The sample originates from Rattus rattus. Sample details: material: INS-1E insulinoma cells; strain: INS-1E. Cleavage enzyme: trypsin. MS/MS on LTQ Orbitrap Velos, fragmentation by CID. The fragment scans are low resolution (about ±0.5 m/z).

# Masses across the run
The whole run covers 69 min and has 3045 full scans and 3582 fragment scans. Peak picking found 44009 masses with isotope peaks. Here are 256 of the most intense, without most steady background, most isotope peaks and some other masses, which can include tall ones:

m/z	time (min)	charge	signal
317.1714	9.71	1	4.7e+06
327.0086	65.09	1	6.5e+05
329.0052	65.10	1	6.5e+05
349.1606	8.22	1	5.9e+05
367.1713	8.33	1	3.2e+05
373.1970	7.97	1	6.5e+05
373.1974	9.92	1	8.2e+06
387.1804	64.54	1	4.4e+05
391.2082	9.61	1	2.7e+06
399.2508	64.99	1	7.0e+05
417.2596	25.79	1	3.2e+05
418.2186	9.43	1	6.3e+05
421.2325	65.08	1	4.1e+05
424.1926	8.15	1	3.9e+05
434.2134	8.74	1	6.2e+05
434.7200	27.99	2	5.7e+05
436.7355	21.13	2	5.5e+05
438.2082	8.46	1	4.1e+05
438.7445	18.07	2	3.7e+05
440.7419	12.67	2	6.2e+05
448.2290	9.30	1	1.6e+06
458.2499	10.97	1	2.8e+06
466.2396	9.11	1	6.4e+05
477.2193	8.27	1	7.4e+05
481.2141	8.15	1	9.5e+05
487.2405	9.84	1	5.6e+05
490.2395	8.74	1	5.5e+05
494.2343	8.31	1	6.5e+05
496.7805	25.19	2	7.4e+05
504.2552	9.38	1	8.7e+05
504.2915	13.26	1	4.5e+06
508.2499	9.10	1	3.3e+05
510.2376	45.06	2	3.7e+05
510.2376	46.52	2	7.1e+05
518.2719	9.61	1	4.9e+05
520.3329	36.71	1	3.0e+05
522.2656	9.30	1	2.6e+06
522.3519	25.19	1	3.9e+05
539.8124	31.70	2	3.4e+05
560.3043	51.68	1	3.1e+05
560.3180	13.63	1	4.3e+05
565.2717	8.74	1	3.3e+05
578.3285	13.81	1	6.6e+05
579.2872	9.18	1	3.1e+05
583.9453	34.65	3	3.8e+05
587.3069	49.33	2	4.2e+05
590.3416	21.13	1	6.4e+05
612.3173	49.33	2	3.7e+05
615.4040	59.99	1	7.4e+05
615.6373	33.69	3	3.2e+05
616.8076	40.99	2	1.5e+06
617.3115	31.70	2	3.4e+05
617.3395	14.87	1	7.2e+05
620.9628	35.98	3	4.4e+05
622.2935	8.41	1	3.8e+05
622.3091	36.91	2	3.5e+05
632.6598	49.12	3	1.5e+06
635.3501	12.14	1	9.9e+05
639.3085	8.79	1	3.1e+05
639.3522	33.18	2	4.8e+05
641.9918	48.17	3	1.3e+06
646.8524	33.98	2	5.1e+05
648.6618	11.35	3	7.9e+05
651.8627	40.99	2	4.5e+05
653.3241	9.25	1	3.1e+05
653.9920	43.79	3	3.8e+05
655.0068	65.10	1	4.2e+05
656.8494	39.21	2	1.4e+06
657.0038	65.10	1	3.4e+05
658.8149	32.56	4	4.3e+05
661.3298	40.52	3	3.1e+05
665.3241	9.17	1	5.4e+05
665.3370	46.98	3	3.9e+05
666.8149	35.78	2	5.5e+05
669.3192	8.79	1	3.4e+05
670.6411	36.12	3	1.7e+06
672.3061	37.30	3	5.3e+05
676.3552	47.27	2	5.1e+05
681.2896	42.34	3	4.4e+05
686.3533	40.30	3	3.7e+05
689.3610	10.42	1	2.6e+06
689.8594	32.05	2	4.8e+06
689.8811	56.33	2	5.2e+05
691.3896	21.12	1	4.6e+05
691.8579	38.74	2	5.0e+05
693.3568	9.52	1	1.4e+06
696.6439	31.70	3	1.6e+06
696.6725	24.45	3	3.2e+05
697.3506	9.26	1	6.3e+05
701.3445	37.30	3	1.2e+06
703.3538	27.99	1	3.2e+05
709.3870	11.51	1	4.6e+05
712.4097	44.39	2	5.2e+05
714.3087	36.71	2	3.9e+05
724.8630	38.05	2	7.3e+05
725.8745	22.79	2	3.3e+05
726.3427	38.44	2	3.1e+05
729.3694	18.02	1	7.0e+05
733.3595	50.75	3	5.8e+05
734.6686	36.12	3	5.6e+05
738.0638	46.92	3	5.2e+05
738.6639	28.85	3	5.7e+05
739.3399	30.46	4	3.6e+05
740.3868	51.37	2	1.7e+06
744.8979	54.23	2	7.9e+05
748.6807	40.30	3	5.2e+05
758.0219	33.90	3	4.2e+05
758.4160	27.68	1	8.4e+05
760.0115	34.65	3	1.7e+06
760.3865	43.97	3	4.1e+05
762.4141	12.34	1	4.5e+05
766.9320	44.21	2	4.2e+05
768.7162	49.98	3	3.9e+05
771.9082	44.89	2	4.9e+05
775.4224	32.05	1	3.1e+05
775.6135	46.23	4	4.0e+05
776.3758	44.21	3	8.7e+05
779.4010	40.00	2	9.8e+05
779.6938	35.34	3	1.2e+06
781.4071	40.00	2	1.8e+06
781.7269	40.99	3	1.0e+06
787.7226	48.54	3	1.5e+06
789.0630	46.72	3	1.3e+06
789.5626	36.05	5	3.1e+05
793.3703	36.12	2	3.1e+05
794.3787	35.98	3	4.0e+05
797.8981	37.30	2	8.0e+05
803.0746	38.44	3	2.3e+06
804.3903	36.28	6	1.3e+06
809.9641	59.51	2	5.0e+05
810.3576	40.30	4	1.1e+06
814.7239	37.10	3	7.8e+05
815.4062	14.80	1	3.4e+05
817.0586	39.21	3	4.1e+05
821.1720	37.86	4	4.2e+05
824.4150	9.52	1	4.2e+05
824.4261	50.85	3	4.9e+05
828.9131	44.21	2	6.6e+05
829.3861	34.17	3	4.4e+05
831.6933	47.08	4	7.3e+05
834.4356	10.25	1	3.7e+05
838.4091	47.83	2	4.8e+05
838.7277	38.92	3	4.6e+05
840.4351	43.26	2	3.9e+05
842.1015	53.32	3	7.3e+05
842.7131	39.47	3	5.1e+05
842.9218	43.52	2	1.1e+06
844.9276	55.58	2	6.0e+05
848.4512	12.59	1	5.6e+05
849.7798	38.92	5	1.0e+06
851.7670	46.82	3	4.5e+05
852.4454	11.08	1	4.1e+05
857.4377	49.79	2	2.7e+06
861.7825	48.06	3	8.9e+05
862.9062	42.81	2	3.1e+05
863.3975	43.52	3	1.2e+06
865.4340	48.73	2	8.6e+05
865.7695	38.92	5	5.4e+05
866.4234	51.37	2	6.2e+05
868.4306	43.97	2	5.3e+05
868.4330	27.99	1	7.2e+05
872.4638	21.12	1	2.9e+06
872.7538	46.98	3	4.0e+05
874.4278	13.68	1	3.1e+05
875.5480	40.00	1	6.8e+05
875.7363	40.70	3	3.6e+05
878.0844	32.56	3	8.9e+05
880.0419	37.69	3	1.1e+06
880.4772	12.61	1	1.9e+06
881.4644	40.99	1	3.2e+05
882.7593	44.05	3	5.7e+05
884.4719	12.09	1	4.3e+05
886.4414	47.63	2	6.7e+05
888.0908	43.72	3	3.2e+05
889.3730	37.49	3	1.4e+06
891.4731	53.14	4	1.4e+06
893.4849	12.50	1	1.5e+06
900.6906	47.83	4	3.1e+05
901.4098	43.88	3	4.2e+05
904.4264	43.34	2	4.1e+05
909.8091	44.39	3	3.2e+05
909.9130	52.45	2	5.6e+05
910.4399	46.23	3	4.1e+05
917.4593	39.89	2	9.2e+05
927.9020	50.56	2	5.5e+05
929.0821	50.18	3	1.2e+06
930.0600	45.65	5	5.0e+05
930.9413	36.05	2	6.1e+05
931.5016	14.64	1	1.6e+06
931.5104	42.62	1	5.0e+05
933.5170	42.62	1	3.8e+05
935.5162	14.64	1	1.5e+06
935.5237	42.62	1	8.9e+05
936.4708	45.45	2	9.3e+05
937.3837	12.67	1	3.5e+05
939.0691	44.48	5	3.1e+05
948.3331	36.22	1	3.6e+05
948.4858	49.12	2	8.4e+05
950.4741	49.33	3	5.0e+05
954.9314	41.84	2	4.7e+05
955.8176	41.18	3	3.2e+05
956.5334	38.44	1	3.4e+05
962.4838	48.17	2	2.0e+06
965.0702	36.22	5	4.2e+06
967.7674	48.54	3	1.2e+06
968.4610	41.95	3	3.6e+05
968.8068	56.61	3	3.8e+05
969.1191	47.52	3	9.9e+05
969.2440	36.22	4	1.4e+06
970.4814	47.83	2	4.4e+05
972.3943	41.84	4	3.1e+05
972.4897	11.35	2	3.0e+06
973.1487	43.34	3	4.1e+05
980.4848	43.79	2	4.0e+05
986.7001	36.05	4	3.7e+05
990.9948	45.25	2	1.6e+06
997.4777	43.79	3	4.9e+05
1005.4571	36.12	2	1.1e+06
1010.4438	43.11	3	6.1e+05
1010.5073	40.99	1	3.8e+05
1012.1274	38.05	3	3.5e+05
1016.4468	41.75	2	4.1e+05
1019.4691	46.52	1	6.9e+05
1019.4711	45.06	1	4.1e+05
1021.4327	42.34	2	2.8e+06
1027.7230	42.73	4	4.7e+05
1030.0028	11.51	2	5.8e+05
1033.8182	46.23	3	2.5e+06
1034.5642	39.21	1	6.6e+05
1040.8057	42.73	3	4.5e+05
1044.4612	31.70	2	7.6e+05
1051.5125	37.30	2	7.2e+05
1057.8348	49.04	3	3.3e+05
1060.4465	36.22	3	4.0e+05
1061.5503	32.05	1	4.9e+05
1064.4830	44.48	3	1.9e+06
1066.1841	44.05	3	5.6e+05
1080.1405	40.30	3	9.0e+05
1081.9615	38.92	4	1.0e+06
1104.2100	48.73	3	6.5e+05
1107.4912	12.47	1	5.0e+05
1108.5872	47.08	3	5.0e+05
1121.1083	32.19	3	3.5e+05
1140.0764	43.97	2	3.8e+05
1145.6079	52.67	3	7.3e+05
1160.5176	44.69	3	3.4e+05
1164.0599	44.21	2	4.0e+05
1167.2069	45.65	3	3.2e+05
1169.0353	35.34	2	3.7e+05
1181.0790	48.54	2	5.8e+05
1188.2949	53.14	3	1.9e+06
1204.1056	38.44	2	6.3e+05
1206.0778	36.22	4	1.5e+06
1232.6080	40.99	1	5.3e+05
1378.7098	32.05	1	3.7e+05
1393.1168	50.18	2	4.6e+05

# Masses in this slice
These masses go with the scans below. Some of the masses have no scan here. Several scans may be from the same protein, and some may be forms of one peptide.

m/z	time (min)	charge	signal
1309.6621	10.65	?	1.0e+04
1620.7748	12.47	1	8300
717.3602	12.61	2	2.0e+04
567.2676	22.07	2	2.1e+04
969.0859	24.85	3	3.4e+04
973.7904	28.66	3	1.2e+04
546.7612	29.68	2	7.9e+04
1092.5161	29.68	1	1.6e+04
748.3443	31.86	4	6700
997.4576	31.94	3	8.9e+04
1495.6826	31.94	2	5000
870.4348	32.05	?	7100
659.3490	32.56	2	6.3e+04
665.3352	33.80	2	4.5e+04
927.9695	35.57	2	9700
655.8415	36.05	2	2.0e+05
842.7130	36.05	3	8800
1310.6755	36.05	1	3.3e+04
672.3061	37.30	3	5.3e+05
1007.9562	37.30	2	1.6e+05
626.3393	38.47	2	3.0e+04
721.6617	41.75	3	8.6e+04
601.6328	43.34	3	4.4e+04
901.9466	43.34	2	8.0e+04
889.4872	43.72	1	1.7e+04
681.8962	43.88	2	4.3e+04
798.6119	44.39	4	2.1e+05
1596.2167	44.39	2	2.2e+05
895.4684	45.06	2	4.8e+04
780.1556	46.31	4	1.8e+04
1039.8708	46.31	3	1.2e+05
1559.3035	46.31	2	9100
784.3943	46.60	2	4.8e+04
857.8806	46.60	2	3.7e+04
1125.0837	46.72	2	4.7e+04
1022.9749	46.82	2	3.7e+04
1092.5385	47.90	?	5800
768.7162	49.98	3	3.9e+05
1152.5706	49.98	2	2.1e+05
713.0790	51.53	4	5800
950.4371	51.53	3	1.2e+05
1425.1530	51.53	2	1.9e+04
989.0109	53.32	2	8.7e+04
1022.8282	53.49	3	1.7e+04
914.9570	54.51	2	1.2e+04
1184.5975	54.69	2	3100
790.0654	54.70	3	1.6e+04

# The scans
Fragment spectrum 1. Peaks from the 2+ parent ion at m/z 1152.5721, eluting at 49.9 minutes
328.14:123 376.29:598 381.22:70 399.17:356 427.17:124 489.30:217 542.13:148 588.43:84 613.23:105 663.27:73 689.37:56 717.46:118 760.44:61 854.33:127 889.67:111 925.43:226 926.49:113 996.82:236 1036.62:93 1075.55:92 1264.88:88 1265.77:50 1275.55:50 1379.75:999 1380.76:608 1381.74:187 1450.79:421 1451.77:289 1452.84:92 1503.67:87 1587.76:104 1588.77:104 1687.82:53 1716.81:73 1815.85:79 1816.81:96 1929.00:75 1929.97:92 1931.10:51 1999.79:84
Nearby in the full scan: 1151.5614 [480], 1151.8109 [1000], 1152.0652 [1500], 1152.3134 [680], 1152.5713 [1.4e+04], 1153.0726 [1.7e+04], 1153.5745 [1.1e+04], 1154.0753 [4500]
Proposed peptide: (itraq8)-AIVEYRDLDAPDDVDFF (prob. 99%)
Ions assigned: y7 = 854.33, y8 = 925.43, y13 = 1587.76, y14 = 1716.81, y15 = 1815.85, y16 = 1929.00, b1 = 376.29, b2 = 489.30, b3 = 588.43, b4 = 717.46, b6 = 1036.62, b8 = 1264.88, b9 = 1379.75, b10 = 1450.79, b13(2+) = 889.67, b15(2+) = 996.82, a4 = 689.37, y8 isotope = 926.49, b8 isotope = 1265.77, b9 isotope = 1380.76, b10 isotope = 1451.77, y13 isotope = 1588.77, y15 isotope = 1816.81, y16 isotope = 1929.97

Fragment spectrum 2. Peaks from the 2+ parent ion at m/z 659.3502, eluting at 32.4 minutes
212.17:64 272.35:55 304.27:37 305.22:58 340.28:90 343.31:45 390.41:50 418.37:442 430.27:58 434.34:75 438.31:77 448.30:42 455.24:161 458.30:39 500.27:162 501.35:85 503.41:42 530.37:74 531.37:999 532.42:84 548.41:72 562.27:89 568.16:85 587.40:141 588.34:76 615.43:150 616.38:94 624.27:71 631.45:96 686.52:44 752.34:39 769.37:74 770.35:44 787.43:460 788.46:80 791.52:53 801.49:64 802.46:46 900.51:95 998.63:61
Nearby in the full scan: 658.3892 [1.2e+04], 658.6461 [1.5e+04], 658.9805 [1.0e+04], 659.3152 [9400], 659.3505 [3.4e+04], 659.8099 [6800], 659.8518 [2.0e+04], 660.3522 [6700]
Proposed peptide: (itraq8)-LIQPNQDGE (prob. 55%)
Ions assigned: y4 = 448.30, y5 = 562.27, y7 = 787.43, y8 = 900.51, b1 = 418.37, b2 = 531.37, b6 = 998.63, y4-H2O = 430.27, y7-H2O = 769.37, a1 = 390.41, a2 = 503.41, a3 = 631.45, b2 isotope = 532.42, y7 isotope = 788.46

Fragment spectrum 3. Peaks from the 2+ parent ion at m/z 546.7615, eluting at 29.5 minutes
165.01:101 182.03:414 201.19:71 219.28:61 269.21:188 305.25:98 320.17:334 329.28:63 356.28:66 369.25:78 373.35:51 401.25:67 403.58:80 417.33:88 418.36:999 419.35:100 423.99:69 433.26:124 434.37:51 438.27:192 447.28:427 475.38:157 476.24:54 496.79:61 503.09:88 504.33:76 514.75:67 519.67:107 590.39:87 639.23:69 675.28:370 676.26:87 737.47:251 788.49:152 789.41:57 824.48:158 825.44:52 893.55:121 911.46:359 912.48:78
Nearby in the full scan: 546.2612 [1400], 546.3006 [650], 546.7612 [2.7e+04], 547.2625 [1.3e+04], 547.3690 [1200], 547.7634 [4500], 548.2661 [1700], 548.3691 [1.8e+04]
Proposed peptide: (itraq8)-LGDM(ox)SSY (prob. 99%)
Ions assigned: y1 = 182.03, y2 = 269.21, y3 = 356.28, y4 = 503.09, y6 = 675.28, b1 = 418.36, b2 = 475.38, b3 = 590.39, b4 = 737.47, b5 = 824.48, b6 = 911.46, b6-H2O = 893.55, a2 = 447.28, b1 isotope = 419.35, b2 isotope = 476.24, y6 isotope = 676.26, b5 isotope = 825.44, b6 isotope = 912.48

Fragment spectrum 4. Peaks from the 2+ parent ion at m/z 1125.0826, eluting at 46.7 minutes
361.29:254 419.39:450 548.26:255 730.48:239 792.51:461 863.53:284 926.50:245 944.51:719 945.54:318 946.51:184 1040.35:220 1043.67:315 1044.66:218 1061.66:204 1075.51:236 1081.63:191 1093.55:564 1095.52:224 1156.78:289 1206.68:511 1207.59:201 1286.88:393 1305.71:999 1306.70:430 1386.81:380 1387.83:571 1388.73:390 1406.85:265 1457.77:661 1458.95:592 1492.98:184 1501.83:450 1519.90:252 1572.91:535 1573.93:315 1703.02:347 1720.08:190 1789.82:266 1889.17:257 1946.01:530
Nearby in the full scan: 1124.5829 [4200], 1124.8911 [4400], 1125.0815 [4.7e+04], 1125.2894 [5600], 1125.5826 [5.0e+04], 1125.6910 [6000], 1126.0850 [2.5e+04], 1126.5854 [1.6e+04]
Proposed peptide: (itraq8)-NEEDATELVTLAQAVN(deam)AR (prob. 60%); alternatively (itraq8)-NEEDATELVTLAQ(deam)AVNAR (prob. 20%)
The peaks do not settle the modification site.
Ions assigned under the best match: y3 = 361.29, y7 = 730.48, y9 = 944.51, y10 = 1043.67, y11 = 1156.78, y13 = 1386.81, y14 = 1457.77, y15 = 1572.91, b1 = 419.39, b2 = 548.26, b4 = 792.51, b5 = 863.53, b7 = 1093.55, b8 = 1206.68, b9 = 1305.71, b10 = 1406.85, b11 = 1519.90, b14 = 1789.82, b15 = 1889.17, y9-H2O = 926.50, b7-H2O = 1075.51, b11-H2O = 1501.83, y9 isotope = 945.54, y10 isotope = 1044.66, b8 isotope = 1207.59, b9 isotope = 1306.70, y14 isotope = 1458.95, y15 isotope = 1573.93

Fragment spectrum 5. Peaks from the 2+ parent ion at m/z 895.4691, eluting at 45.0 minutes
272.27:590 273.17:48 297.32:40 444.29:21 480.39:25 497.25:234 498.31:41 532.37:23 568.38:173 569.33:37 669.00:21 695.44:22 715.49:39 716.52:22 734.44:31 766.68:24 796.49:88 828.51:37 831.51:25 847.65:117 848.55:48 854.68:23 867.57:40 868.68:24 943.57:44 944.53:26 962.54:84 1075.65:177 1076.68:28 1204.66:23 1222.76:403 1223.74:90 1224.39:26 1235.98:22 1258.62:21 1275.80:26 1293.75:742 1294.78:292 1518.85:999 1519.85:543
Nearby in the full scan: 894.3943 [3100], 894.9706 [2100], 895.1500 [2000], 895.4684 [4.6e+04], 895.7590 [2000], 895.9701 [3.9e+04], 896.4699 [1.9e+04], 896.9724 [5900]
Proposed peptide: (itraq8)-NLSDIDLM(ox)APQPGV (prob. 99%)
Ions assigned: y3 = 272.27, y5 = 497.25, y6 = 568.38, y7 = 715.49, y8 = 828.51, y9 = 943.57, y12 = 1258.62, b2 = 532.37, b4 = 734.44, b5 = 847.65, b6 = 962.54, b7 = 1075.65, b8 = 1222.76, b9 = 1293.75, b11 = 1518.85, y5-NH3 = 480.39, b8-H2O = 1204.66, b9-H2O = 1275.80, y5 isotope = 498.31, y6 isotope = 569.33, b5 isotope = 848.55, b7 isotope = 1076.68, b8 isotope = 1223.74, b9 isotope = 1294.78, b11 isotope = 1519.85

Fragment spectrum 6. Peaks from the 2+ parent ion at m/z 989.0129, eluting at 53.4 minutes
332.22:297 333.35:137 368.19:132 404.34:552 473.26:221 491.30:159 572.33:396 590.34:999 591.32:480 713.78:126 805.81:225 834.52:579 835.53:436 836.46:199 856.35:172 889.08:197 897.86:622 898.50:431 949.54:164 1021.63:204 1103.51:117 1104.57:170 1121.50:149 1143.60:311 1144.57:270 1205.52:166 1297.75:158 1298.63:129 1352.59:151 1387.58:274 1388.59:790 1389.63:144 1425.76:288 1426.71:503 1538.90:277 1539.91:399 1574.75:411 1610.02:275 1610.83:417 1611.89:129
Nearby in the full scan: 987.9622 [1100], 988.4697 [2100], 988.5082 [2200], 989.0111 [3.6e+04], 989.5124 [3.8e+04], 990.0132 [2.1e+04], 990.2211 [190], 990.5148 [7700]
Proposed peptide: (itraq8)-VSVPFPDSYEIATTF (prob. 99%)
Ions assigned: y3 = 368.19, y10 = 1143.60, y12 = 1387.58, b1 = 404.34, b2 = 491.30, b3 = 590.34, b5 = 834.52, b10 = 1425.76, b11 = 1538.90, b12 = 1610.02, b2-H2O = 473.26, b3-H2O = 572.33, b3 isotope = 591.32, y10 isotope = 1144.57

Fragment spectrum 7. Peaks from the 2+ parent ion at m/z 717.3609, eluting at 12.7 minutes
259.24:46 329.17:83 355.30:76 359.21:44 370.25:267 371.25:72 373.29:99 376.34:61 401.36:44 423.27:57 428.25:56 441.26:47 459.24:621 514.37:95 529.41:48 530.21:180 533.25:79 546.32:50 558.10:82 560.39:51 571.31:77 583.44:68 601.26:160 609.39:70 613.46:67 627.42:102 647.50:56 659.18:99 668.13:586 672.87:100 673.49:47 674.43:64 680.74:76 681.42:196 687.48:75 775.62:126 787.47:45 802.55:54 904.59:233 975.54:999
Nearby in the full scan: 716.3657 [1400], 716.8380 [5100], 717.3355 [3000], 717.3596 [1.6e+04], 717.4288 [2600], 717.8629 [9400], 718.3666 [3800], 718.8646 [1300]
Proposed peptide: (itraq8)-DQVQEAPSGQA (prob. 90%)
Ions assigned: y5 = 459.24, y6 = 530.21, y7 = 659.18, y8 = 787.47, b3 = 647.50, b4 = 775.62, b5 = 904.59, b6 = 975.54, y5-H2O = 441.26

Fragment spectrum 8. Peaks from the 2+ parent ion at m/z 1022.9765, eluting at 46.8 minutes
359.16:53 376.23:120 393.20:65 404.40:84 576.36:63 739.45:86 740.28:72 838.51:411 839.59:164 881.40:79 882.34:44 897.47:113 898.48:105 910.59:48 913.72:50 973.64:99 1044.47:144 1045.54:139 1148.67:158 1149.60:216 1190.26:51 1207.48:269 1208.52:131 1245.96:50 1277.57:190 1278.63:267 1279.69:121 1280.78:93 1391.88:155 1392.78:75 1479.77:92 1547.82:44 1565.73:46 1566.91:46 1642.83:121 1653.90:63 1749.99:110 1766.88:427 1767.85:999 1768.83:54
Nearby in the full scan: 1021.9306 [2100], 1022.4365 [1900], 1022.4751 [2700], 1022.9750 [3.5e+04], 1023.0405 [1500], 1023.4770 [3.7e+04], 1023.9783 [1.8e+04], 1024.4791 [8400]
Proposed peptide: (itraq8)-VGDYVYFENSSSNPY (prob. 99%)
Ions assigned: y3 = 393.20, y8 = 897.47, y9 = 1044.47, y10 = 1207.48, b1 = 404.40, b3 = 576.36, b4 = 739.45, b5 = 838.51, b7 = 1148.67, b8 = 1277.57, b9 = 1391.88, b11 = 1565.73, b13 = 1766.88, b11-H2O = 1547.82, a6 = 973.64, y3-NH3 or a1 = 376.23, b5 isotope = 839.59, y10 isotope = 1208.52, b9 isotope = 1392.78, b11 isotope = 1566.91

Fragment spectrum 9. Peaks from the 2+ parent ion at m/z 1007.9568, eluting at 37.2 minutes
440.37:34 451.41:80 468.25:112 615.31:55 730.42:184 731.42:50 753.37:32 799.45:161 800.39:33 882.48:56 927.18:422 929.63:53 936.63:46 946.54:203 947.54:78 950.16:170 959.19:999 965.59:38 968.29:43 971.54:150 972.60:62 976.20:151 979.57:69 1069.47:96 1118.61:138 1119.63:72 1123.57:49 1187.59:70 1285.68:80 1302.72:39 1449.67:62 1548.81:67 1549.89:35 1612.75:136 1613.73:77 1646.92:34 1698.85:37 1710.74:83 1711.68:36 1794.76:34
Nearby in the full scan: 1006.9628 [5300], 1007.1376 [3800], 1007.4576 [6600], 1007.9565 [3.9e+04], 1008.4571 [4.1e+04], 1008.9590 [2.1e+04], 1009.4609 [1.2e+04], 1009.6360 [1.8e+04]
Proposed peptide: (itraq8)-YFDS(ph)GDYNM(ox)AK(itraq8) (prob. 98%)
Ions assigned: y1 = 451.41, y5 = 946.54, y7 = 1118.61, y8 = 1285.68, b1 = 468.25, b2 = 615.31, b3 = 730.42, b6 = 1069.47, y5-NH3 = 929.63, y8-H3PO4 = 1187.59, y9-H3PO4 = 1302.72, y10-H3PO4 = 1449.67, b4-H3PO4 = 799.45, b6-H3PO4 = 971.54, a1 = 440.37, parent-H3PO4(2+) = 959.19, b3 isotope = 731.42, b4-H3PO4 isotope = 800.39, y5 isotope = 947.54, b6-H3PO4 isotope = 972.60, y7 isotope = 1119.63

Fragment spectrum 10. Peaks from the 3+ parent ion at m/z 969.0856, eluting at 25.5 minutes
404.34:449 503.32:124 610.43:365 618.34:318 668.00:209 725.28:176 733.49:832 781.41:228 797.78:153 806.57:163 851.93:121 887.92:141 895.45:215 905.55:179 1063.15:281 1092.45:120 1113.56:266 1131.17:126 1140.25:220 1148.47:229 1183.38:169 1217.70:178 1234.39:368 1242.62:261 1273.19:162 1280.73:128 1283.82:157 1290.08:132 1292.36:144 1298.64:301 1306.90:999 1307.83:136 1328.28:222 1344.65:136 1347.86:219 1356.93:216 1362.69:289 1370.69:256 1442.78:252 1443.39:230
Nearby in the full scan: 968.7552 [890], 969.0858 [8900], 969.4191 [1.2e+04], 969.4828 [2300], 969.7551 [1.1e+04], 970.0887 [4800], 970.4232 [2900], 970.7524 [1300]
Proposed peptide: (itraq8)-LRTQDDGEDENNTW(diox)NGNSTQQM(ox) (prob. 35%)
Ions assigned: y5 = 610.43, y7 = 781.41, y8 = 895.45, y9 = 1113.56, y12 = 1442.78, b9(2+) = 668.00, b15(2+) = 1063.15, b17(2+) = 1148.47, b19(2+) = 1242.62, b20(2+) = 1306.90, b21(2+) = 1370.69, y3-H2O = 404.34, b13-H2O(2+) = 887.92, b18-H2O(2+) = 1183.38

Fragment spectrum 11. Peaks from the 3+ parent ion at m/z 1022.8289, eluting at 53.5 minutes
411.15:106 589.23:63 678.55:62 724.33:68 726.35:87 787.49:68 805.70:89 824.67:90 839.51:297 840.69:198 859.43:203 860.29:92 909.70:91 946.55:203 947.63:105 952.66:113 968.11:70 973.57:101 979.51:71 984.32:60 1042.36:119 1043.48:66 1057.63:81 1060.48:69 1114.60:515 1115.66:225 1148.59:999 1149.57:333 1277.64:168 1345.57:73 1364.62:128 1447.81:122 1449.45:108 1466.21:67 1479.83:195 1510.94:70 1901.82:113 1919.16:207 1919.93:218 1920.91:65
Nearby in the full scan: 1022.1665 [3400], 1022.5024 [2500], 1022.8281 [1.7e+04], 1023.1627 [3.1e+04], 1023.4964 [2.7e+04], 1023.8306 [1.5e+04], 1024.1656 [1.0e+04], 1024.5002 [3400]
Proposed peptide: (itraq8)-M(ox)LFFSPAPDNFDSEPVLDSFDLSR (prob. 90%)
Ions assigned: y6 = 724.33, y7 = 839.51, y8 = 952.66, y10 = 1148.59, y11 = 1277.64, y12 = 1364.62, y13 = 1479.83, b4 = 859.43, b5 = 946.55, y17-H2O(2+) = 968.11, b14-NH3 = 1901.82, b7 or b17(2+) = 1114.60, y7 isotope = 840.69, b4 isotope = 860.29, b5 isotope = 947.63, y10 isotope = 1149.57

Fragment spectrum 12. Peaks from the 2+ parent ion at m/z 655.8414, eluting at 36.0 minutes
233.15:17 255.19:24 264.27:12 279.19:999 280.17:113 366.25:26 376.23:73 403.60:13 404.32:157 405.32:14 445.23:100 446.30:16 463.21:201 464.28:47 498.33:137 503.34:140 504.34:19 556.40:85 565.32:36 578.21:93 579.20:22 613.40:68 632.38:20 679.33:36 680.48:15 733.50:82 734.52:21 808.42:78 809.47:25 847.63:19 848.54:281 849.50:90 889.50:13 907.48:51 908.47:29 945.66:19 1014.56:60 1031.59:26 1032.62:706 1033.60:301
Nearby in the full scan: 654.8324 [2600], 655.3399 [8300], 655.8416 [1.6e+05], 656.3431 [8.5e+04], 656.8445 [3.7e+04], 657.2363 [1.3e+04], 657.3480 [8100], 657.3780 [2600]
Proposed peptide: (itraq8)-VVETDPSPY (prob. 99%)
Ions assigned: y2 = 279.19, y3 = 366.25, y4 = 463.21, y5 = 578.21, y6 = 679.33, y7 = 808.42, y8 = 907.48, b1 = 404.32, b2 = 503.34, b3 = 632.38, b4 = 733.50, b5 = 848.54, b6 = 945.66, b7 = 1032.62, y4-H2O = 445.23, b7-H2O = 1014.56, a1 = 376.23, b1 isotope = 405.32, y4-H2O isotope = 446.30, y4 isotope = 464.28, b2 isotope = 504.34, y5 isotope = 579.20, y6 isotope = 680.48, b4 isotope = 734.52, y7 isotope = 809.47, b5 isotope = 849.50, y8 isotope = 908.47, b7 isotope = 1033.60

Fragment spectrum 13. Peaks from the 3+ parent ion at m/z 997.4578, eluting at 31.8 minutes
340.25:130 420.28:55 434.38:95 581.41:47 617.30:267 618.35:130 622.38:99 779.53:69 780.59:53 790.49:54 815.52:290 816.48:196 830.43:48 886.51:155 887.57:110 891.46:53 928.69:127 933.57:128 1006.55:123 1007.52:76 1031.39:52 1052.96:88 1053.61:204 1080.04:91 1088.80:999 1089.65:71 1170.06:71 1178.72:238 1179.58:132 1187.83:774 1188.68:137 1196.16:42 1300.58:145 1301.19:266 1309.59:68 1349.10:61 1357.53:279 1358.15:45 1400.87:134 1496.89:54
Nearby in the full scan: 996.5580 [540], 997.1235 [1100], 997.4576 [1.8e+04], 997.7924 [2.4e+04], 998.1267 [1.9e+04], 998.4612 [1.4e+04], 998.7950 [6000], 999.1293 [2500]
Proposed peptide: (itraq8)-ESTPATN(deam)GC(cam)TGDANGHTQAPTPELSTA (prob. 85%); alternatively (itraq8)-ESTPATNGC(cam)TGDAN(deam)GHTQAPTPELSTA (prob. 10%)
The peaks do not settle the modification site.
Ions assigned under the best match: y6 = 617.30, y8 = 815.52, y9 = 886.51, y13 = 1309.59, b1 = 434.38, b3 = 622.38, b5 = 790.49, b6 = 891.46, b7 = 1006.55, b12 = 1496.89, b18(2+) = 1052.96, b19(2+) = 1088.80, b21(2+) = 1187.83, b23(2+) = 1300.58, b24(2+) = 1357.53, b25(2+) = 1400.87, b21-H2O(2+) = 1178.72, y6 isotope = 618.35, y8 isotope = 816.48, y9 isotope = 887.57, b7 isotope = 1007.52

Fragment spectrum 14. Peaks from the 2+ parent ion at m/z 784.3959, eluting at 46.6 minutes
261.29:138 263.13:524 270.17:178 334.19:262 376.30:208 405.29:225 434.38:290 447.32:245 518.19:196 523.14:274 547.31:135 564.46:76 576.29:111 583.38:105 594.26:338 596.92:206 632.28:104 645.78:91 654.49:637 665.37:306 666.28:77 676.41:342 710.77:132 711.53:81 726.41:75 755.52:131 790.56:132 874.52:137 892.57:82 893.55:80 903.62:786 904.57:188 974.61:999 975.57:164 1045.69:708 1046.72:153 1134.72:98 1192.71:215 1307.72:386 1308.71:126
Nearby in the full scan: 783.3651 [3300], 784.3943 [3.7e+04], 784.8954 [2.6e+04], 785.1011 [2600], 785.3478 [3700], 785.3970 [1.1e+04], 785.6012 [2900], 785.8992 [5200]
Proposed peptide: (itraq8)-ELENLAAM(ox)DLE (prob. 99%)
Ions assigned: y2 = 261.29, y3 = 376.30, y5 = 594.26, y6 = 665.37, y8 = 892.57, y10 = 1134.72, b1 = 434.38, b2 = 547.31, b3 = 676.41, b4 = 790.56, b5 = 903.62, b6 = 974.61, b7 = 1045.69, b8 = 1192.71, b9 = 1307.72, y5-H2O = 576.29, y8-H2O = 874.52, y6 isotope = 666.28, b5 isotope = 904.57, b6 isotope = 975.57, b7 isotope = 1046.72, b9 isotope = 1308.71

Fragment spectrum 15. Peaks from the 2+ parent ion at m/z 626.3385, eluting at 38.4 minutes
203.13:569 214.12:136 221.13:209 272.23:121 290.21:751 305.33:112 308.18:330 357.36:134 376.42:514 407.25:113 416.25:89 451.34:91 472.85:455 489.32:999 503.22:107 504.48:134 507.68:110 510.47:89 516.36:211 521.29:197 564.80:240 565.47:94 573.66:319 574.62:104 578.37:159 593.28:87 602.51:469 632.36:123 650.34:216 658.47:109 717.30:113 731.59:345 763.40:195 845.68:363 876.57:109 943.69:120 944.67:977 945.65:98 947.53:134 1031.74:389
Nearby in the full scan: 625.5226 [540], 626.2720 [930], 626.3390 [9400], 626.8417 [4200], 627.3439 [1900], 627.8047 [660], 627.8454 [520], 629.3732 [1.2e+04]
Proposed peptide: (itraq8)-ALIENVSDS (prob. 99%)
Ions assigned: y2 = 221.13, y3 = 308.18, y4 = 407.25, y5 = 521.29, y6 = 650.34, y7 = 763.40, y8 = 876.57, b1 = 376.42, b2 = 489.32, b3 = 602.51, b4 = 731.59, b5 = 845.68, b6 = 944.67, b7 = 1031.74, y2-H2O = 203.13, y3-H2O = 290.21, y6-H2O = 632.36, b6 isotope = 945.65

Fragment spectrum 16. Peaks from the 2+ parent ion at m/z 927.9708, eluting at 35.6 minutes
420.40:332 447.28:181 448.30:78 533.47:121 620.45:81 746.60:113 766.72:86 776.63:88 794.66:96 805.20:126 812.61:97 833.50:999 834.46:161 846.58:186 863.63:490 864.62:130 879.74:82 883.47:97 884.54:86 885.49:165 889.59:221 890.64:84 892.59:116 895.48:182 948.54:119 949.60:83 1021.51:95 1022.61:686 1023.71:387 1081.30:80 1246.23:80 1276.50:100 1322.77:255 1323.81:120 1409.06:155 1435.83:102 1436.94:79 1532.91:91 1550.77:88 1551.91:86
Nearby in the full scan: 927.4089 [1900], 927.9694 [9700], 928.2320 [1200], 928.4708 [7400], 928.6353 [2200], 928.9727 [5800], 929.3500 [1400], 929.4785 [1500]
Proposed peptide: (itraq8)-DISSSLN(deam)SLADSNAR (prob. 98%)
Ions assigned: y4 = 447.28, y7 = 746.60, y8 = 833.50, y9 = 948.54, y13 = 1322.77, y14 = 1435.83, b1 = 420.40, b2 = 533.47, b3 = 620.45, b5 = 794.66, b7 = 1022.61, b5-H2O = 776.63, b6-H2O = 889.59, a6 = 879.74, y8 isotope = 834.46, b6-H2O isotope = 890.64, y9 isotope = 949.60, b7 isotope = 1023.71, y13 isotope = 1323.81, y14 isotope = 1436.94

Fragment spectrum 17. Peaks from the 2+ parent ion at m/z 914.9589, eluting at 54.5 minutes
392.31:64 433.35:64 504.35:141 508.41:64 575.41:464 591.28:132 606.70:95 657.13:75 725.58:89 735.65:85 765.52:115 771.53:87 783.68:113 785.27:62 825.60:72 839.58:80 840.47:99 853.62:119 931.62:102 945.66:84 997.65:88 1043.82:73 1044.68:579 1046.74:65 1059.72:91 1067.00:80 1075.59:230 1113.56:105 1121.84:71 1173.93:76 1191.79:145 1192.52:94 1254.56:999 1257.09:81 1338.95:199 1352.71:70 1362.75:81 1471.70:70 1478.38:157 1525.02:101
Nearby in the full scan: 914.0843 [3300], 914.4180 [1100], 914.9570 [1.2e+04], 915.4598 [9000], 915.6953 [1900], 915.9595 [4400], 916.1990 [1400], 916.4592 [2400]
Proposed peptide: (itraq8)-QAAPC(cam)VLFFDELD (prob. 99%)
Ions assigned: y8 = 997.65, y10 = 1254.56, b1 = 433.35, b2 = 504.35, b3 = 575.41, b6 = 931.62, b7 = 1044.68, b8 = 1191.79, b9 = 1338.95, b8-H2O = 1173.93

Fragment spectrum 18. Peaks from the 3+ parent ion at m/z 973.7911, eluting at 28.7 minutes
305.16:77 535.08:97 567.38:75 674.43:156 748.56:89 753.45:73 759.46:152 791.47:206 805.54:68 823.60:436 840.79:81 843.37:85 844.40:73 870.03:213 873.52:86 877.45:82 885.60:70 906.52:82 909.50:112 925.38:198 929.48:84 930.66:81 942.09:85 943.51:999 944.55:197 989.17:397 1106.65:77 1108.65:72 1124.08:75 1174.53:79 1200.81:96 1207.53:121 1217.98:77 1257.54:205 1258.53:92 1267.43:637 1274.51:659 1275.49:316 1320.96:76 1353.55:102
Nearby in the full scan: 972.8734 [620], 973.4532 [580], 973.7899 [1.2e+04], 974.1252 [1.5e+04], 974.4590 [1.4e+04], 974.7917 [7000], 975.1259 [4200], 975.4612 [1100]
Proposed peptide: (itraq8)-TPNSSPEQRTDQPSM(ox)PGDTSVN(deam)GPV (prob. 85%)
Ions assigned: y7 = 674.43, y10 = 943.51, y13 = 1274.51, y21(2+) = 1108.65, b5 = 791.47, b11(2+) = 759.46, b12(2+) = 823.60, b15(2+) = 989.17, b19(2+) = 1174.53, b20(2+) = 1217.98, b21(2+) = 1267.43, b23(2+) = 1353.55, y10-H2O = 925.38, b14-H2O(2+) = 906.52, y24(2+) or y13-NH3 = 1257.54, y10 isotope = 944.55, y13 isotope = 1275.49

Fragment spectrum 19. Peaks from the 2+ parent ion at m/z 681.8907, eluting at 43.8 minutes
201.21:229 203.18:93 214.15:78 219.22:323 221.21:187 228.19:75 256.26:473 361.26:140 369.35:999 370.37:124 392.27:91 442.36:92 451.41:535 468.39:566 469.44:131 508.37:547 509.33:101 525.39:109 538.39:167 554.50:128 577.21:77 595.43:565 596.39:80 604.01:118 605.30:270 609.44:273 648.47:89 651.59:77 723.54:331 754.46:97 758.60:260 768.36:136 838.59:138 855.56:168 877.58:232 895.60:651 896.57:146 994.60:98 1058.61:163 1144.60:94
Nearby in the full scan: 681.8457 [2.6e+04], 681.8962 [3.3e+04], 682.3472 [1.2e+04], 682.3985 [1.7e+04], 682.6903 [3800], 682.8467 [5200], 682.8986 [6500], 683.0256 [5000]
Proposed peptide: no peptide assigned

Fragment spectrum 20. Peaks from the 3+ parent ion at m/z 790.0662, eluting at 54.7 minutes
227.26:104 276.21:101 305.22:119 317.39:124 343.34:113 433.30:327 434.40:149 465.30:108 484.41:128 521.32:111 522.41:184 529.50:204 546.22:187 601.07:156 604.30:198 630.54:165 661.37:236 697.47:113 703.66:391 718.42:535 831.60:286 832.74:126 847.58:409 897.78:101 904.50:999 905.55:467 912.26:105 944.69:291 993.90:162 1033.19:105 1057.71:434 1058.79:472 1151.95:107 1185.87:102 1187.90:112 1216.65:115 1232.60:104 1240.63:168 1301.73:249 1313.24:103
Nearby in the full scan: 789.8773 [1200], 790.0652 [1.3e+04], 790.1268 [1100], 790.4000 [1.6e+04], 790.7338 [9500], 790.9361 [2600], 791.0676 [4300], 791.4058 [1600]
Proposed peptide: (itraq8)-DALVQLIEDYGEGDIEER (prob. 99%)
Ions assigned: y3 = 433.30, y4 = 546.22, y5 = 661.37, y6 = 718.42, y7 = 847.58, y8 = 904.50, b3 = 604.30, b4 = 703.66, b5 = 831.60, b6 = 944.69, b7 = 1057.71, b9 = 1301.73, b14(2+) = 912.26, b16(2+) = 1033.19, b5 isotope = 832.74, y8 isotope = 905.55

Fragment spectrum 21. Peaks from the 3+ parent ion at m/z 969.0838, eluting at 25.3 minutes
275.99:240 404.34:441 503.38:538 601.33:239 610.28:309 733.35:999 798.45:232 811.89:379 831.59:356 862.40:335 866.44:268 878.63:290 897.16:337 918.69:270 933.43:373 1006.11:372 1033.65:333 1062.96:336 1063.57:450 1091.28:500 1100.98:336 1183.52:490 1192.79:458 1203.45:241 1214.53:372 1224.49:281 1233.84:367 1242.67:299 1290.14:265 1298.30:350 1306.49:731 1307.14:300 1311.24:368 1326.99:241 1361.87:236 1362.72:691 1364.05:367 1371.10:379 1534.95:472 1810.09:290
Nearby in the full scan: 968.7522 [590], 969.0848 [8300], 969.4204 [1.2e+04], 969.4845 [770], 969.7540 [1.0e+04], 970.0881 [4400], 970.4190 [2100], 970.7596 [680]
Proposed peptide: (itraq8)-LRTQDDGEDENNTW(diox)NGNSTQQM(ox) (prob. 35%)
Ions assigned: y5 = 610.28, y10 = 1214.53, b5 = 918.69, b6 = 1033.65, b13(2+) = 897.16, b14(2+) = 1006.11, b15(2+) = 1062.96, b16(2+) = 1091.28, b19(2+) = 1242.67, b20(2+) = 1306.49, y2-H2O = 275.99, b8-H2O(2+) = 601.33, b21-H2O(2+) = 1361.87

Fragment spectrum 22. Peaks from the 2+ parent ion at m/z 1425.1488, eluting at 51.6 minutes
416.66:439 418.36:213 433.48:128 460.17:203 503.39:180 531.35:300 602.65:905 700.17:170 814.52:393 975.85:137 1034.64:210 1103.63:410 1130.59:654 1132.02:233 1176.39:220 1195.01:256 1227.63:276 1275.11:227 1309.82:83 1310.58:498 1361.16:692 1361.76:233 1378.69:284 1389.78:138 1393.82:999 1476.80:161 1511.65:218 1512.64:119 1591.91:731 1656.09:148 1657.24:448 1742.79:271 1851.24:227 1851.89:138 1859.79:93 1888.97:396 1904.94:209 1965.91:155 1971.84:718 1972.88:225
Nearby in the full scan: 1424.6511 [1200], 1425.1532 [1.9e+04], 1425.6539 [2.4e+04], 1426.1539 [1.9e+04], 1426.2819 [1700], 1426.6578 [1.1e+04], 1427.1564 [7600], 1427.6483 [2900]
Proposed peptide: (itraq8)-LLAPDM(ox)FTESDDM(ox)FAAYFDSAR (prob. 90%)
Ions assigned: y11 = 1309.82, y13 = 1511.65, y16 = 1888.97, b1 = 418.36, b2 = 531.35, b3 = 602.65, b5 = 814.52, a2 = 503.39, y13 isotope = 1512.64

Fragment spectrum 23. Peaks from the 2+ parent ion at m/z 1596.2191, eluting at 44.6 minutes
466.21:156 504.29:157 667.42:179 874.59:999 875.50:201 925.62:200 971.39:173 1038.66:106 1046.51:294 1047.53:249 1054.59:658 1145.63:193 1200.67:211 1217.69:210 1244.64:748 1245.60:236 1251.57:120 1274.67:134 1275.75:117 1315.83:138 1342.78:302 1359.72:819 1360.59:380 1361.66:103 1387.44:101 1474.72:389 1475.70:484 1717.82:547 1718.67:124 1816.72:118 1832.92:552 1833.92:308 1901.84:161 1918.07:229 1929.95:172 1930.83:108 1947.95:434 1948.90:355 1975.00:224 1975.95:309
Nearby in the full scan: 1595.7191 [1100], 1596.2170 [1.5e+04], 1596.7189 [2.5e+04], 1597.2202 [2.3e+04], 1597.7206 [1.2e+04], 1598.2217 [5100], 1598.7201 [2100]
Proposed peptide: (itraq8)-QAYEEEYGSNLEDDVVGDTSGYYQR (prob. 99%)
Ions assigned: y3 = 466.21, y7 = 874.59, y9 = 1046.51, y10 = 1145.63, y11 = 1244.64, y12 = 1359.72, y13 = 1474.72, y17 = 1918.07, y18 = 1975.00, b2 = 504.29, b3 = 667.42, b5 = 925.62, b6 = 1054.59, b7 = 1217.69, b8 = 1274.67, b10 = 1475.70, b12 = 1717.82, b13 = 1832.92, b14 = 1947.95, b7-NH3 = 1200.67, b14-H2O = 1929.95, y7 isotope = 875.50, y9 isotope = 1047.53, y11 isotope = 1245.60, b8 isotope = 1275.75, y12 isotope = 1360.59, b12 isotope = 1718.67, b13 isotope = 1833.92, b14-H2O isotope = 1930.83, b14 isotope = 1948.90, y18 isotope = 1975.95

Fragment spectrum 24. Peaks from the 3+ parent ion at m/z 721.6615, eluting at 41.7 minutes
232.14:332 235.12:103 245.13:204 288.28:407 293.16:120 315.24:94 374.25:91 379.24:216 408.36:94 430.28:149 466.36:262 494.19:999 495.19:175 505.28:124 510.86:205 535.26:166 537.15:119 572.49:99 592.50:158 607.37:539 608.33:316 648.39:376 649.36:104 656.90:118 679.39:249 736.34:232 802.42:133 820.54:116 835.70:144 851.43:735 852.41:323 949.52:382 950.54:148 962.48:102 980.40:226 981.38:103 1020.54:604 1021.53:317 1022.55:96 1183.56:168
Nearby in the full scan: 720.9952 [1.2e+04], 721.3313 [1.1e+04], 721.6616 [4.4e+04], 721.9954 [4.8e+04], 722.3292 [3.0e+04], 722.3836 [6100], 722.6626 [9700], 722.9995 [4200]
Proposed peptide: (itraq8)-DDIATEAYEDELDM(ox)GR (prob. 99%)
Ions assigned: y2 = 232.14, y3 = 379.24, y4 = 494.19, y5 = 607.37, y6 = 736.34, y7 = 851.43, y8 = 980.40, y9(2+) = 572.49, b2 = 535.26, b3 = 648.39, b5 = 820.54, b6 = 949.52, b7 = 1020.54, b7(2+) = 510.86, b8 = 1183.56, b8(2+) = 592.50, b9(2+) = 656.90, b12(2+) = 835.70, b5-H2O = 802.42, y4 isotope = 495.19, b3 isotope = 649.36, y7 isotope = 852.41, b6 isotope = 950.54, y8 isotope = 981.38, b7 isotope = 1021.53

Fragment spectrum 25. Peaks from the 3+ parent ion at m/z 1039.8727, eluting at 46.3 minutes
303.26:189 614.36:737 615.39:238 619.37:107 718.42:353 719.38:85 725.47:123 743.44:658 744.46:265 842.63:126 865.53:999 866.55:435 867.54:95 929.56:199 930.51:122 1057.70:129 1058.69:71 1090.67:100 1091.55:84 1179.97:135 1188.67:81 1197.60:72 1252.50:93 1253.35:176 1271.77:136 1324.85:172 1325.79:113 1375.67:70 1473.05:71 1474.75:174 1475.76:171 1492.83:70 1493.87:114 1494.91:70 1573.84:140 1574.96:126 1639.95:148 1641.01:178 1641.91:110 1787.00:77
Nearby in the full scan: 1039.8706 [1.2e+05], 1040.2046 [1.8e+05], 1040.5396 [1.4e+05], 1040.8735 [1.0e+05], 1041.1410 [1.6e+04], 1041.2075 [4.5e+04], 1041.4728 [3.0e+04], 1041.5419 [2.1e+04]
Proposed peptide: (itraq8)-DQAVFPQN(deam)GLVVSSVDVQSVEPVDQR (prob. 85%)
Ions assigned: y2 = 303.26, y5 = 614.36, y6 = 743.44, y7 = 842.63, y8 = 929.56, y9 = 1057.70, y11 = 1271.77, b3 = 619.37, b4 = 718.42, b5 = 865.53, b7 = 1090.67, b10 = 1375.67, b11 = 1474.75, b12 = 1573.84, b21(2+) = 1252.50, y6-H2O = 725.47, y5 isotope = 615.39, b4 isotope = 719.38, y6 isotope = 744.46, b5 isotope = 866.55, y8 isotope = 930.51, y9 isotope = 1058.69, b7 isotope = 1091.55, b11 isotope = 1475.76, b12 isotope = 1574.96

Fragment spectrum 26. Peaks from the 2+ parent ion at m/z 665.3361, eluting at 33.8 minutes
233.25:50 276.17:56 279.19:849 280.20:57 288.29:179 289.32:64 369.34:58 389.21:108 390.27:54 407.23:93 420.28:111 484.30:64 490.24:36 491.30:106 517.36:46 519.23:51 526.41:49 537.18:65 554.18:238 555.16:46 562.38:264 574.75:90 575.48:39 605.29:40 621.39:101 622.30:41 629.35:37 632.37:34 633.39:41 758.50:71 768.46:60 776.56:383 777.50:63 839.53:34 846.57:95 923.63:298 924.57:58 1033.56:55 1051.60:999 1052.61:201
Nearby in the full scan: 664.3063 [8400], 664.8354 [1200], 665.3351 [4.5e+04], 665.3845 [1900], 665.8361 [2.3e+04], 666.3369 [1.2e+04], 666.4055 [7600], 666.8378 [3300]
Proposed peptide: (itraq8)-DAATIM(ox)QPY (prob. 99%)
Ions assigned: y2 = 279.19, y3 = 407.23, y4 = 554.18, y6 = 768.46, y7 = 839.53, b1 = 420.28, b2 = 491.30, b3 = 562.38, b5 = 776.56, b6 = 923.63, b7 = 1051.60, y3-H2O = 389.21, y4-NH3 = 537.18, b5-H2O = 758.50, b7-H2O = 1033.56, y4 isotope = 555.16, b5 isotope = 777.50, b6 isotope = 924.57, b7 isotope = 1052.61

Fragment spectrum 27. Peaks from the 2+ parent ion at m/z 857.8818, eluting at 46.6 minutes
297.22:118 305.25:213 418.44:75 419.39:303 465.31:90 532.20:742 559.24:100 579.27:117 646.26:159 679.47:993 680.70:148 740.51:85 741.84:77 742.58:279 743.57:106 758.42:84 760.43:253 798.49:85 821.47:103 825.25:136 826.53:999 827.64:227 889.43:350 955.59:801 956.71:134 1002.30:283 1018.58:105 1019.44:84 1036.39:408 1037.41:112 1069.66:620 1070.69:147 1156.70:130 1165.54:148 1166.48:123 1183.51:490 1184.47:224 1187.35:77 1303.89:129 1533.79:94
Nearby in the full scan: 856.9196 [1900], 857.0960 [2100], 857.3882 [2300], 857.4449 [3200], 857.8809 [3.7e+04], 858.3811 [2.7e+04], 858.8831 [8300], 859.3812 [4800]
Proposed peptide: (itraq8)-NIFFENSM(ox)DDY (prob. 99%)
Ions assigned: y2 = 297.22, y4 = 559.24, y5 = 646.26, y6 = 760.43, y7 = 889.43, y8 = 1036.39, y9 = 1183.51, b1 = 419.39, b3 = 679.47, b4 = 826.53, b5 = 955.59, b6 = 1069.66, b7 = 1156.70, b10 = 1533.79, y9-H2O = 1165.54, a4 = 798.49, b4 isotope = 827.64, b5 isotope = 956.71, y8 isotope = 1037.41, b6 isotope = 1070.69, y9 isotope = 1184.47

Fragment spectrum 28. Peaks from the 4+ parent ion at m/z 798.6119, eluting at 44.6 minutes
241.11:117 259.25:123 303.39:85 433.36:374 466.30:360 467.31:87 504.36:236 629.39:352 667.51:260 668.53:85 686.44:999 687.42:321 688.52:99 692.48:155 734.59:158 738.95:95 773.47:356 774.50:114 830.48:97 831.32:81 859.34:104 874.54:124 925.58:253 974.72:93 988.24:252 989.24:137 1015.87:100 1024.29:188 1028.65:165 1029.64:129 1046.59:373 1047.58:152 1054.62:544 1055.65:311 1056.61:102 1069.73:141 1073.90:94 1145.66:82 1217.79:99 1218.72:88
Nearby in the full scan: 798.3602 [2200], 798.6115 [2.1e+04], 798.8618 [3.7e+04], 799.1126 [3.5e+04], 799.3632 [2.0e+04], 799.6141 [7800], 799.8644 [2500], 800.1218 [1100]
Same neutral mass as scan 23, at another charge and at about the same time. Shared peaks include that scan's b3, b5, b6, b7, y3, y7, y9 and y10.
Proposed peptide: (itraq8)-QAYEEEYGSNLEDDVVGDTSGYYQR (prob. 99%)
Ions assigned: y2 = 303.39, y3 = 466.30, y4 = 629.39, y5 = 686.44, y6 = 773.47, y7 = 874.54, y9 = 1046.59, y10 = 1145.66, y18(2+) = 988.24, y19(2+) = 1069.73, b1 = 433.36, b2 = 504.36, b3 = 667.51, b5 = 925.58, b6 = 1054.62, b7 = 1217.79, b14(2+) = 974.72, b15(2+) = 1024.29, b16(2+) = 1073.90, y15(2+) or b12(2+) = 859.34, y3 isotope = 467.31, b3 isotope = 668.53, y5 isotope = 687.42, y6 isotope = 774.50, y9 isotope = 1047.58, b6 isotope = 1055.65, b7 isotope = 1218.72

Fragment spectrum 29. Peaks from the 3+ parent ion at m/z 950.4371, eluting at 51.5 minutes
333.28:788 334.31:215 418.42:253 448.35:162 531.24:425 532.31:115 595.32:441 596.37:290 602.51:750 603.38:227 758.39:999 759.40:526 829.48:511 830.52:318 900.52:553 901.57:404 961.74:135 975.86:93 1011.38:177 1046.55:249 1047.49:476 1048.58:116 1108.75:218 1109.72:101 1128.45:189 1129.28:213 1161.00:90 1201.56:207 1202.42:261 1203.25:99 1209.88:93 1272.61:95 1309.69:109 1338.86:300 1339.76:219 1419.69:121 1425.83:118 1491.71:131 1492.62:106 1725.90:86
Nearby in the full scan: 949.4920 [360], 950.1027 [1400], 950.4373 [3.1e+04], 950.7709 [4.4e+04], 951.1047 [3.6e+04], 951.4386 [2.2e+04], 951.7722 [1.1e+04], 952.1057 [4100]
Same neutral mass as scan 22, at another charge and at about the same time. The peaks in common include that scan's b1, b3 and y11.
Proposed peptide: (itraq8)-LLAPDM(ox)FTESDDM(ox)FAAYFDSAR (prob. 98%)
Ions assigned: y3 = 333.28, y4 = 448.35, y5 = 595.32, y6 = 758.39, y7 = 829.48, y8 = 900.52, y9 = 1047.49, y11 = 1309.69, b1 = 418.42, b3 = 602.51, b6 = 961.74, b7 = 1108.75, b8 = 1209.88, b9 = 1338.86, b10 = 1425.83, b14(2+) = 975.86, b15(2+) = 1011.38, b16(2+) = 1046.55, b17(2+) = 1128.45, b18(2+) = 1201.56, b3 isotope = 603.38, y6 isotope = 759.40, y7 isotope = 830.52, y8 isotope = 901.57, y9 isotope = 1048.58, b7 isotope = 1109.72, b9 isotope = 1339.76

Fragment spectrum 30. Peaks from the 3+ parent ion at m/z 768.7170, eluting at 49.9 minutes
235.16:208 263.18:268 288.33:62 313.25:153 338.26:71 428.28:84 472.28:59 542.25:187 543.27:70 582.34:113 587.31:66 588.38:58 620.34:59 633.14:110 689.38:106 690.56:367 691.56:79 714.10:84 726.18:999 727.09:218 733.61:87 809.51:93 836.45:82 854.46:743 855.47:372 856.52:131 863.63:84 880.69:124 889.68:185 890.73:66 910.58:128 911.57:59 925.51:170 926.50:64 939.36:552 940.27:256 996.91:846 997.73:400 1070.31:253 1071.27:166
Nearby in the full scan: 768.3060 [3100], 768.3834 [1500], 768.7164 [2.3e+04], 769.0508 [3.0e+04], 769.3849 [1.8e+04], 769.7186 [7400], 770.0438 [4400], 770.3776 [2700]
The same neutral mass as scan 1, at another charge and at about the same time. Recurring here: that scan's b13(2+), b15(2+), y7 and y8.
Proposed peptide: (itraq8)-AIVEYRDLDAPDDVDFF (prob. 99%)
Ions assigned: y2 = 313.25, y3 = 428.28, y7 = 854.46, y8 = 925.51, b8(2+) = 633.14, b9(2+) = 690.56, b10(2+) = 726.18, b13(2+) = 889.68, b14(2+) = 939.36, b15(2+) = 996.91, b16(2+) = 1070.31, y7-H2O = 836.45, b5 or b13-H2O(2+) = 880.69, y7 isotope = 855.47, y8 isotope = 926.50

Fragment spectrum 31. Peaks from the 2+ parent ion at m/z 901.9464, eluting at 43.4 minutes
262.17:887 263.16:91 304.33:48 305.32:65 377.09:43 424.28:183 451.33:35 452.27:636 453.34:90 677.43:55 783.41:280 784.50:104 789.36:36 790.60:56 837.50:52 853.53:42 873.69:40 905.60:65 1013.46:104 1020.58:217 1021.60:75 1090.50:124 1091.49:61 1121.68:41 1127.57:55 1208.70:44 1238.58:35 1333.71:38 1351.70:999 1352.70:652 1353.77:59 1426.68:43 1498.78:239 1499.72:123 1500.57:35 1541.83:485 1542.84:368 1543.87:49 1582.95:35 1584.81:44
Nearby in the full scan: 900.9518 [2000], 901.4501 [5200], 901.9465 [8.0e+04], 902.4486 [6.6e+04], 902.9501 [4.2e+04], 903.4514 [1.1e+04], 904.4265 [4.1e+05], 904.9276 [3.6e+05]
Proposed peptide: (itraq8)-FPQLDDTSFAN(deam)SR (prob. 99%)
Ions assigned: y2 = 262.17, y3 = 377.09, y7 = 783.41, y9 = 1013.46, y12 = 1351.70, b1 = 452.27, b3 = 677.43, b4 = 790.60, b5 = 905.60, b6 = 1020.58, b7 = 1121.68, b8 = 1208.70, b10 = 1426.68, b11 = 1541.83, y12-H2O = 1333.71, a1 = 424.28, b1 isotope = 453.34, y7 isotope = 784.50, b6 isotope = 1021.60, y12 isotope = 1352.70, b11 isotope = 1542.84

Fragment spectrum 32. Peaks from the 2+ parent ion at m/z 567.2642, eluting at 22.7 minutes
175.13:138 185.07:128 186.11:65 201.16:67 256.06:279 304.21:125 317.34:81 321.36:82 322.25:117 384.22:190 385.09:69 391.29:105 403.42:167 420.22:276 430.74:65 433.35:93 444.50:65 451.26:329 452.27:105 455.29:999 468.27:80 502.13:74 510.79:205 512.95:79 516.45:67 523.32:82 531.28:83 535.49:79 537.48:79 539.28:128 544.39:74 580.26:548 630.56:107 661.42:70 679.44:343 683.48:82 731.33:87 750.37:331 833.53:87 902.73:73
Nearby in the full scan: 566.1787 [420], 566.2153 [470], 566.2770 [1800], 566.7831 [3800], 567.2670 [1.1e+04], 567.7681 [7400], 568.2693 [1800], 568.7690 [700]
Proposed peptide: (ac)-AAAQAVEEM(ox)R (prob. 95%)
Ions assigned: y1 = 175.13, y2 = 322.25, y3 = 451.26, y4 = 580.26, y5 = 679.44, y6 = 750.37, y9(2+) = 510.79, b2 = 185.07, b3 = 256.06, b4 = 384.22, b5 = 455.29, b7 = 683.48, y2-H2O = 304.21, y5-H2O = 661.42, y7-H2O(2+) = 430.74, b4 isotope = 385.09, y3 isotope = 452.27

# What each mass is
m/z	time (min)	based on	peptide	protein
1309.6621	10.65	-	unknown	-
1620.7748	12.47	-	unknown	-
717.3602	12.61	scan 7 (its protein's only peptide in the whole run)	(itraq8)-DQVQEAPSGQA	Dpp3 (rests on one peptide)
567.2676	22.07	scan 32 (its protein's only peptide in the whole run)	(ac)-AAAQAVEEM(ox)R	Polr1c (rests on one peptide)
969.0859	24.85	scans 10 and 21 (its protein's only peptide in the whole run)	(itraq8)-LRTQDDGEDENNTW(diox)NGNSTQQM(ox) (only a guess)	Ubxn4, if the peptide is right (rests on one peptide)
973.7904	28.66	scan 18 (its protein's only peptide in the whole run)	(itraq8)-TPNSSPEQRTDQPSM(ox)PGDTSVN(deam)GPV	Ppp6r3 (rests on one peptide)
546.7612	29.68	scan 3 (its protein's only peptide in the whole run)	(itraq8)-LGDM(ox)SSY	Tpd52l2 (rests on one peptide)
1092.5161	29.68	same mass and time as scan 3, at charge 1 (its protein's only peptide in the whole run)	(itraq8)-LGDM(ox)SSY	Tpd52l2 (rests on one peptide)
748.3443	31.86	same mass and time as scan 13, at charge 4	(itraq8)-ESTPATN(deam)GC(cam)TGDANGHTQAPTPELSTA (site uncertain)	Isyna1
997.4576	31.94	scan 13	(itraq8)-ESTPATN(deam)GC(cam)TGDANGHTQAPTPELSTA (site uncertain)	Isyna1
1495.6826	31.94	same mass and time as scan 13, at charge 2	(itraq8)-ESTPATN(deam)GC(cam)TGDANGHTQAPTPELSTA (site uncertain)	Isyna1
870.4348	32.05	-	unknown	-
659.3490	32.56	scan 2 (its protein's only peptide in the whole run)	(itraq8)-LIQPNQDGE (uncertain)	Unc45a, if the peptide is right (rests on one peptide)
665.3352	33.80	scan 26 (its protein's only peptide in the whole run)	(itraq8)-DAATIM(ox)QPY	Dync1h1 (rests on one peptide)
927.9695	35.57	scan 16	(itraq8)-DISSSLN(deam)SLADSNAR	Mta2
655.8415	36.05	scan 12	(itraq8)-VVETDPSPY	Vcp
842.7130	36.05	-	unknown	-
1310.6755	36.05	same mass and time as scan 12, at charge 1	(itraq8)-VVETDPSPY	Vcp
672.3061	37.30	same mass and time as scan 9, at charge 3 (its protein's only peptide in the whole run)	(itraq8)-YFDS(ph)GDYNM(ox)AK(itraq8)	Arpp19 (or a close relative) (rests on one peptide)
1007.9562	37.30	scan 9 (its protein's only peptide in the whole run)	(itraq8)-YFDS(ph)GDYNM(ox)AK(itraq8)	Arpp19 (or a close relative) (rests on one peptide)
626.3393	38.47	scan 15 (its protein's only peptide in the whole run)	(itraq8)-ALIENVSDS	Mtfr1 (rests on one peptide)
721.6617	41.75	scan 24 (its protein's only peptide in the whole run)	(itraq8)-DDIATEAYEDELDM(ox)GR	Gpr158 (rests on one peptide)
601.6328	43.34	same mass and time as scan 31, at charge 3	(itraq8)-FPQLDDTSFAN(deam)SR	Fasn
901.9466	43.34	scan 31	(itraq8)-FPQLDDTSFAN(deam)SR	Fasn
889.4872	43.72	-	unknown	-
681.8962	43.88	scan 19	unknown	-
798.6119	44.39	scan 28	(itraq8)-QAYEEEYGSNLEDDVVGDTSGYYQR	Anxa5
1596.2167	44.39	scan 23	(itraq8)-QAYEEEYGSNLEDDVVGDTSGYYQR	Anxa5
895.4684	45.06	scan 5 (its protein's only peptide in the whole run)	(itraq8)-NLSDIDLM(ox)APQPGV	Tomm6 (rests on one peptide)
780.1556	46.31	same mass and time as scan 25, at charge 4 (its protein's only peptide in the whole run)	(itraq8)-DQAVFPQN(deam)GLVVSSVDVQSVEPVDQR	Mvp (rests on one peptide)
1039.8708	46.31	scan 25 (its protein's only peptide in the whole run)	(itraq8)-DQAVFPQN(deam)GLVVSSVDVQSVEPVDQR	Mvp (rests on one peptide)
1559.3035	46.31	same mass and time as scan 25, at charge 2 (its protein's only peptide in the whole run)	(itraq8)-DQAVFPQN(deam)GLVVSSVDVQSVEPVDQR	Mvp (rests on one peptide)
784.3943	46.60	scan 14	(itraq8)-ELENLAAM(ox)DLE	Chgb
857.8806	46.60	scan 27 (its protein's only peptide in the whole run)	(itraq8)-NIFFENSM(ox)DDY	Scai (rests on one peptide)
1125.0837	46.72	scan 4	(itraq8)-NEEDATELVTLAQAVN(deam)AR (uncertain)	Uba1, if the peptide is right
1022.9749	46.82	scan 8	(itraq8)-VGDYVYFENSSSNPY	Mta2
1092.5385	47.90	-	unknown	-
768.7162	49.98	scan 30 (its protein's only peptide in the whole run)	(itraq8)-AIVEYRDLDAPDDVDFF	Srrt (rests on one peptide)
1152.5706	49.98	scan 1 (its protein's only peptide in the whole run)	(itraq8)-AIVEYRDLDAPDDVDFF	Srrt (rests on one peptide)
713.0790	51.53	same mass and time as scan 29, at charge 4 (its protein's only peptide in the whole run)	(itraq8)-LLAPDM(ox)FTESDDM(ox)FAAYFDSAR	Prp4k (rests on one peptide)
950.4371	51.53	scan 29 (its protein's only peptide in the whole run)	(itraq8)-LLAPDM(ox)FTESDDM(ox)FAAYFDSAR	Prp4k (rests on one peptide)
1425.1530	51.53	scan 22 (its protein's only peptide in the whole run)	(itraq8)-LLAPDM(ox)FTESDDM(ox)FAAYFDSAR	Prp4k (rests on one peptide)
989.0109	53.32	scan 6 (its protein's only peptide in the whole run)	(itraq8)-VSVPFPDSYEIATTF	Spcs3 (rests on one peptide)
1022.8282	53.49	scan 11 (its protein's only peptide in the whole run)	(itraq8)-M(ox)LFFSPAPDNFDSEPVLDSFDLSR	Eefsec (rests on one peptide)
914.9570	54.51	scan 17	(itraq8)-QAAPC(cam)VLFFDELD	Vcp
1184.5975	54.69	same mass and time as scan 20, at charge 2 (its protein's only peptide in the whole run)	(itraq8)-DALVQLIEDYGEGDIEER	Purg (rests on one peptide)
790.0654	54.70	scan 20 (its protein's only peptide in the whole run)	(itraq8)-DALVQLIEDYGEGDIEER	Purg (rests on one peptide)

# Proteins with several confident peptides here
- Scans 8 and 16: 2 peptides of Metastasis-associated gene family, member 2 (Mta2, B2GV01, Rattus norvegicus). These scans cover residues 8-22 and 50-64 of its 668 residues.
- Scans 12 and 17: 2 peptides of Transitional endoplasmic reticulum ATPase (Vcp, P46462, Rattus norvegicus). These scans cover residues 165-173 and 568-580 of its 806 residues.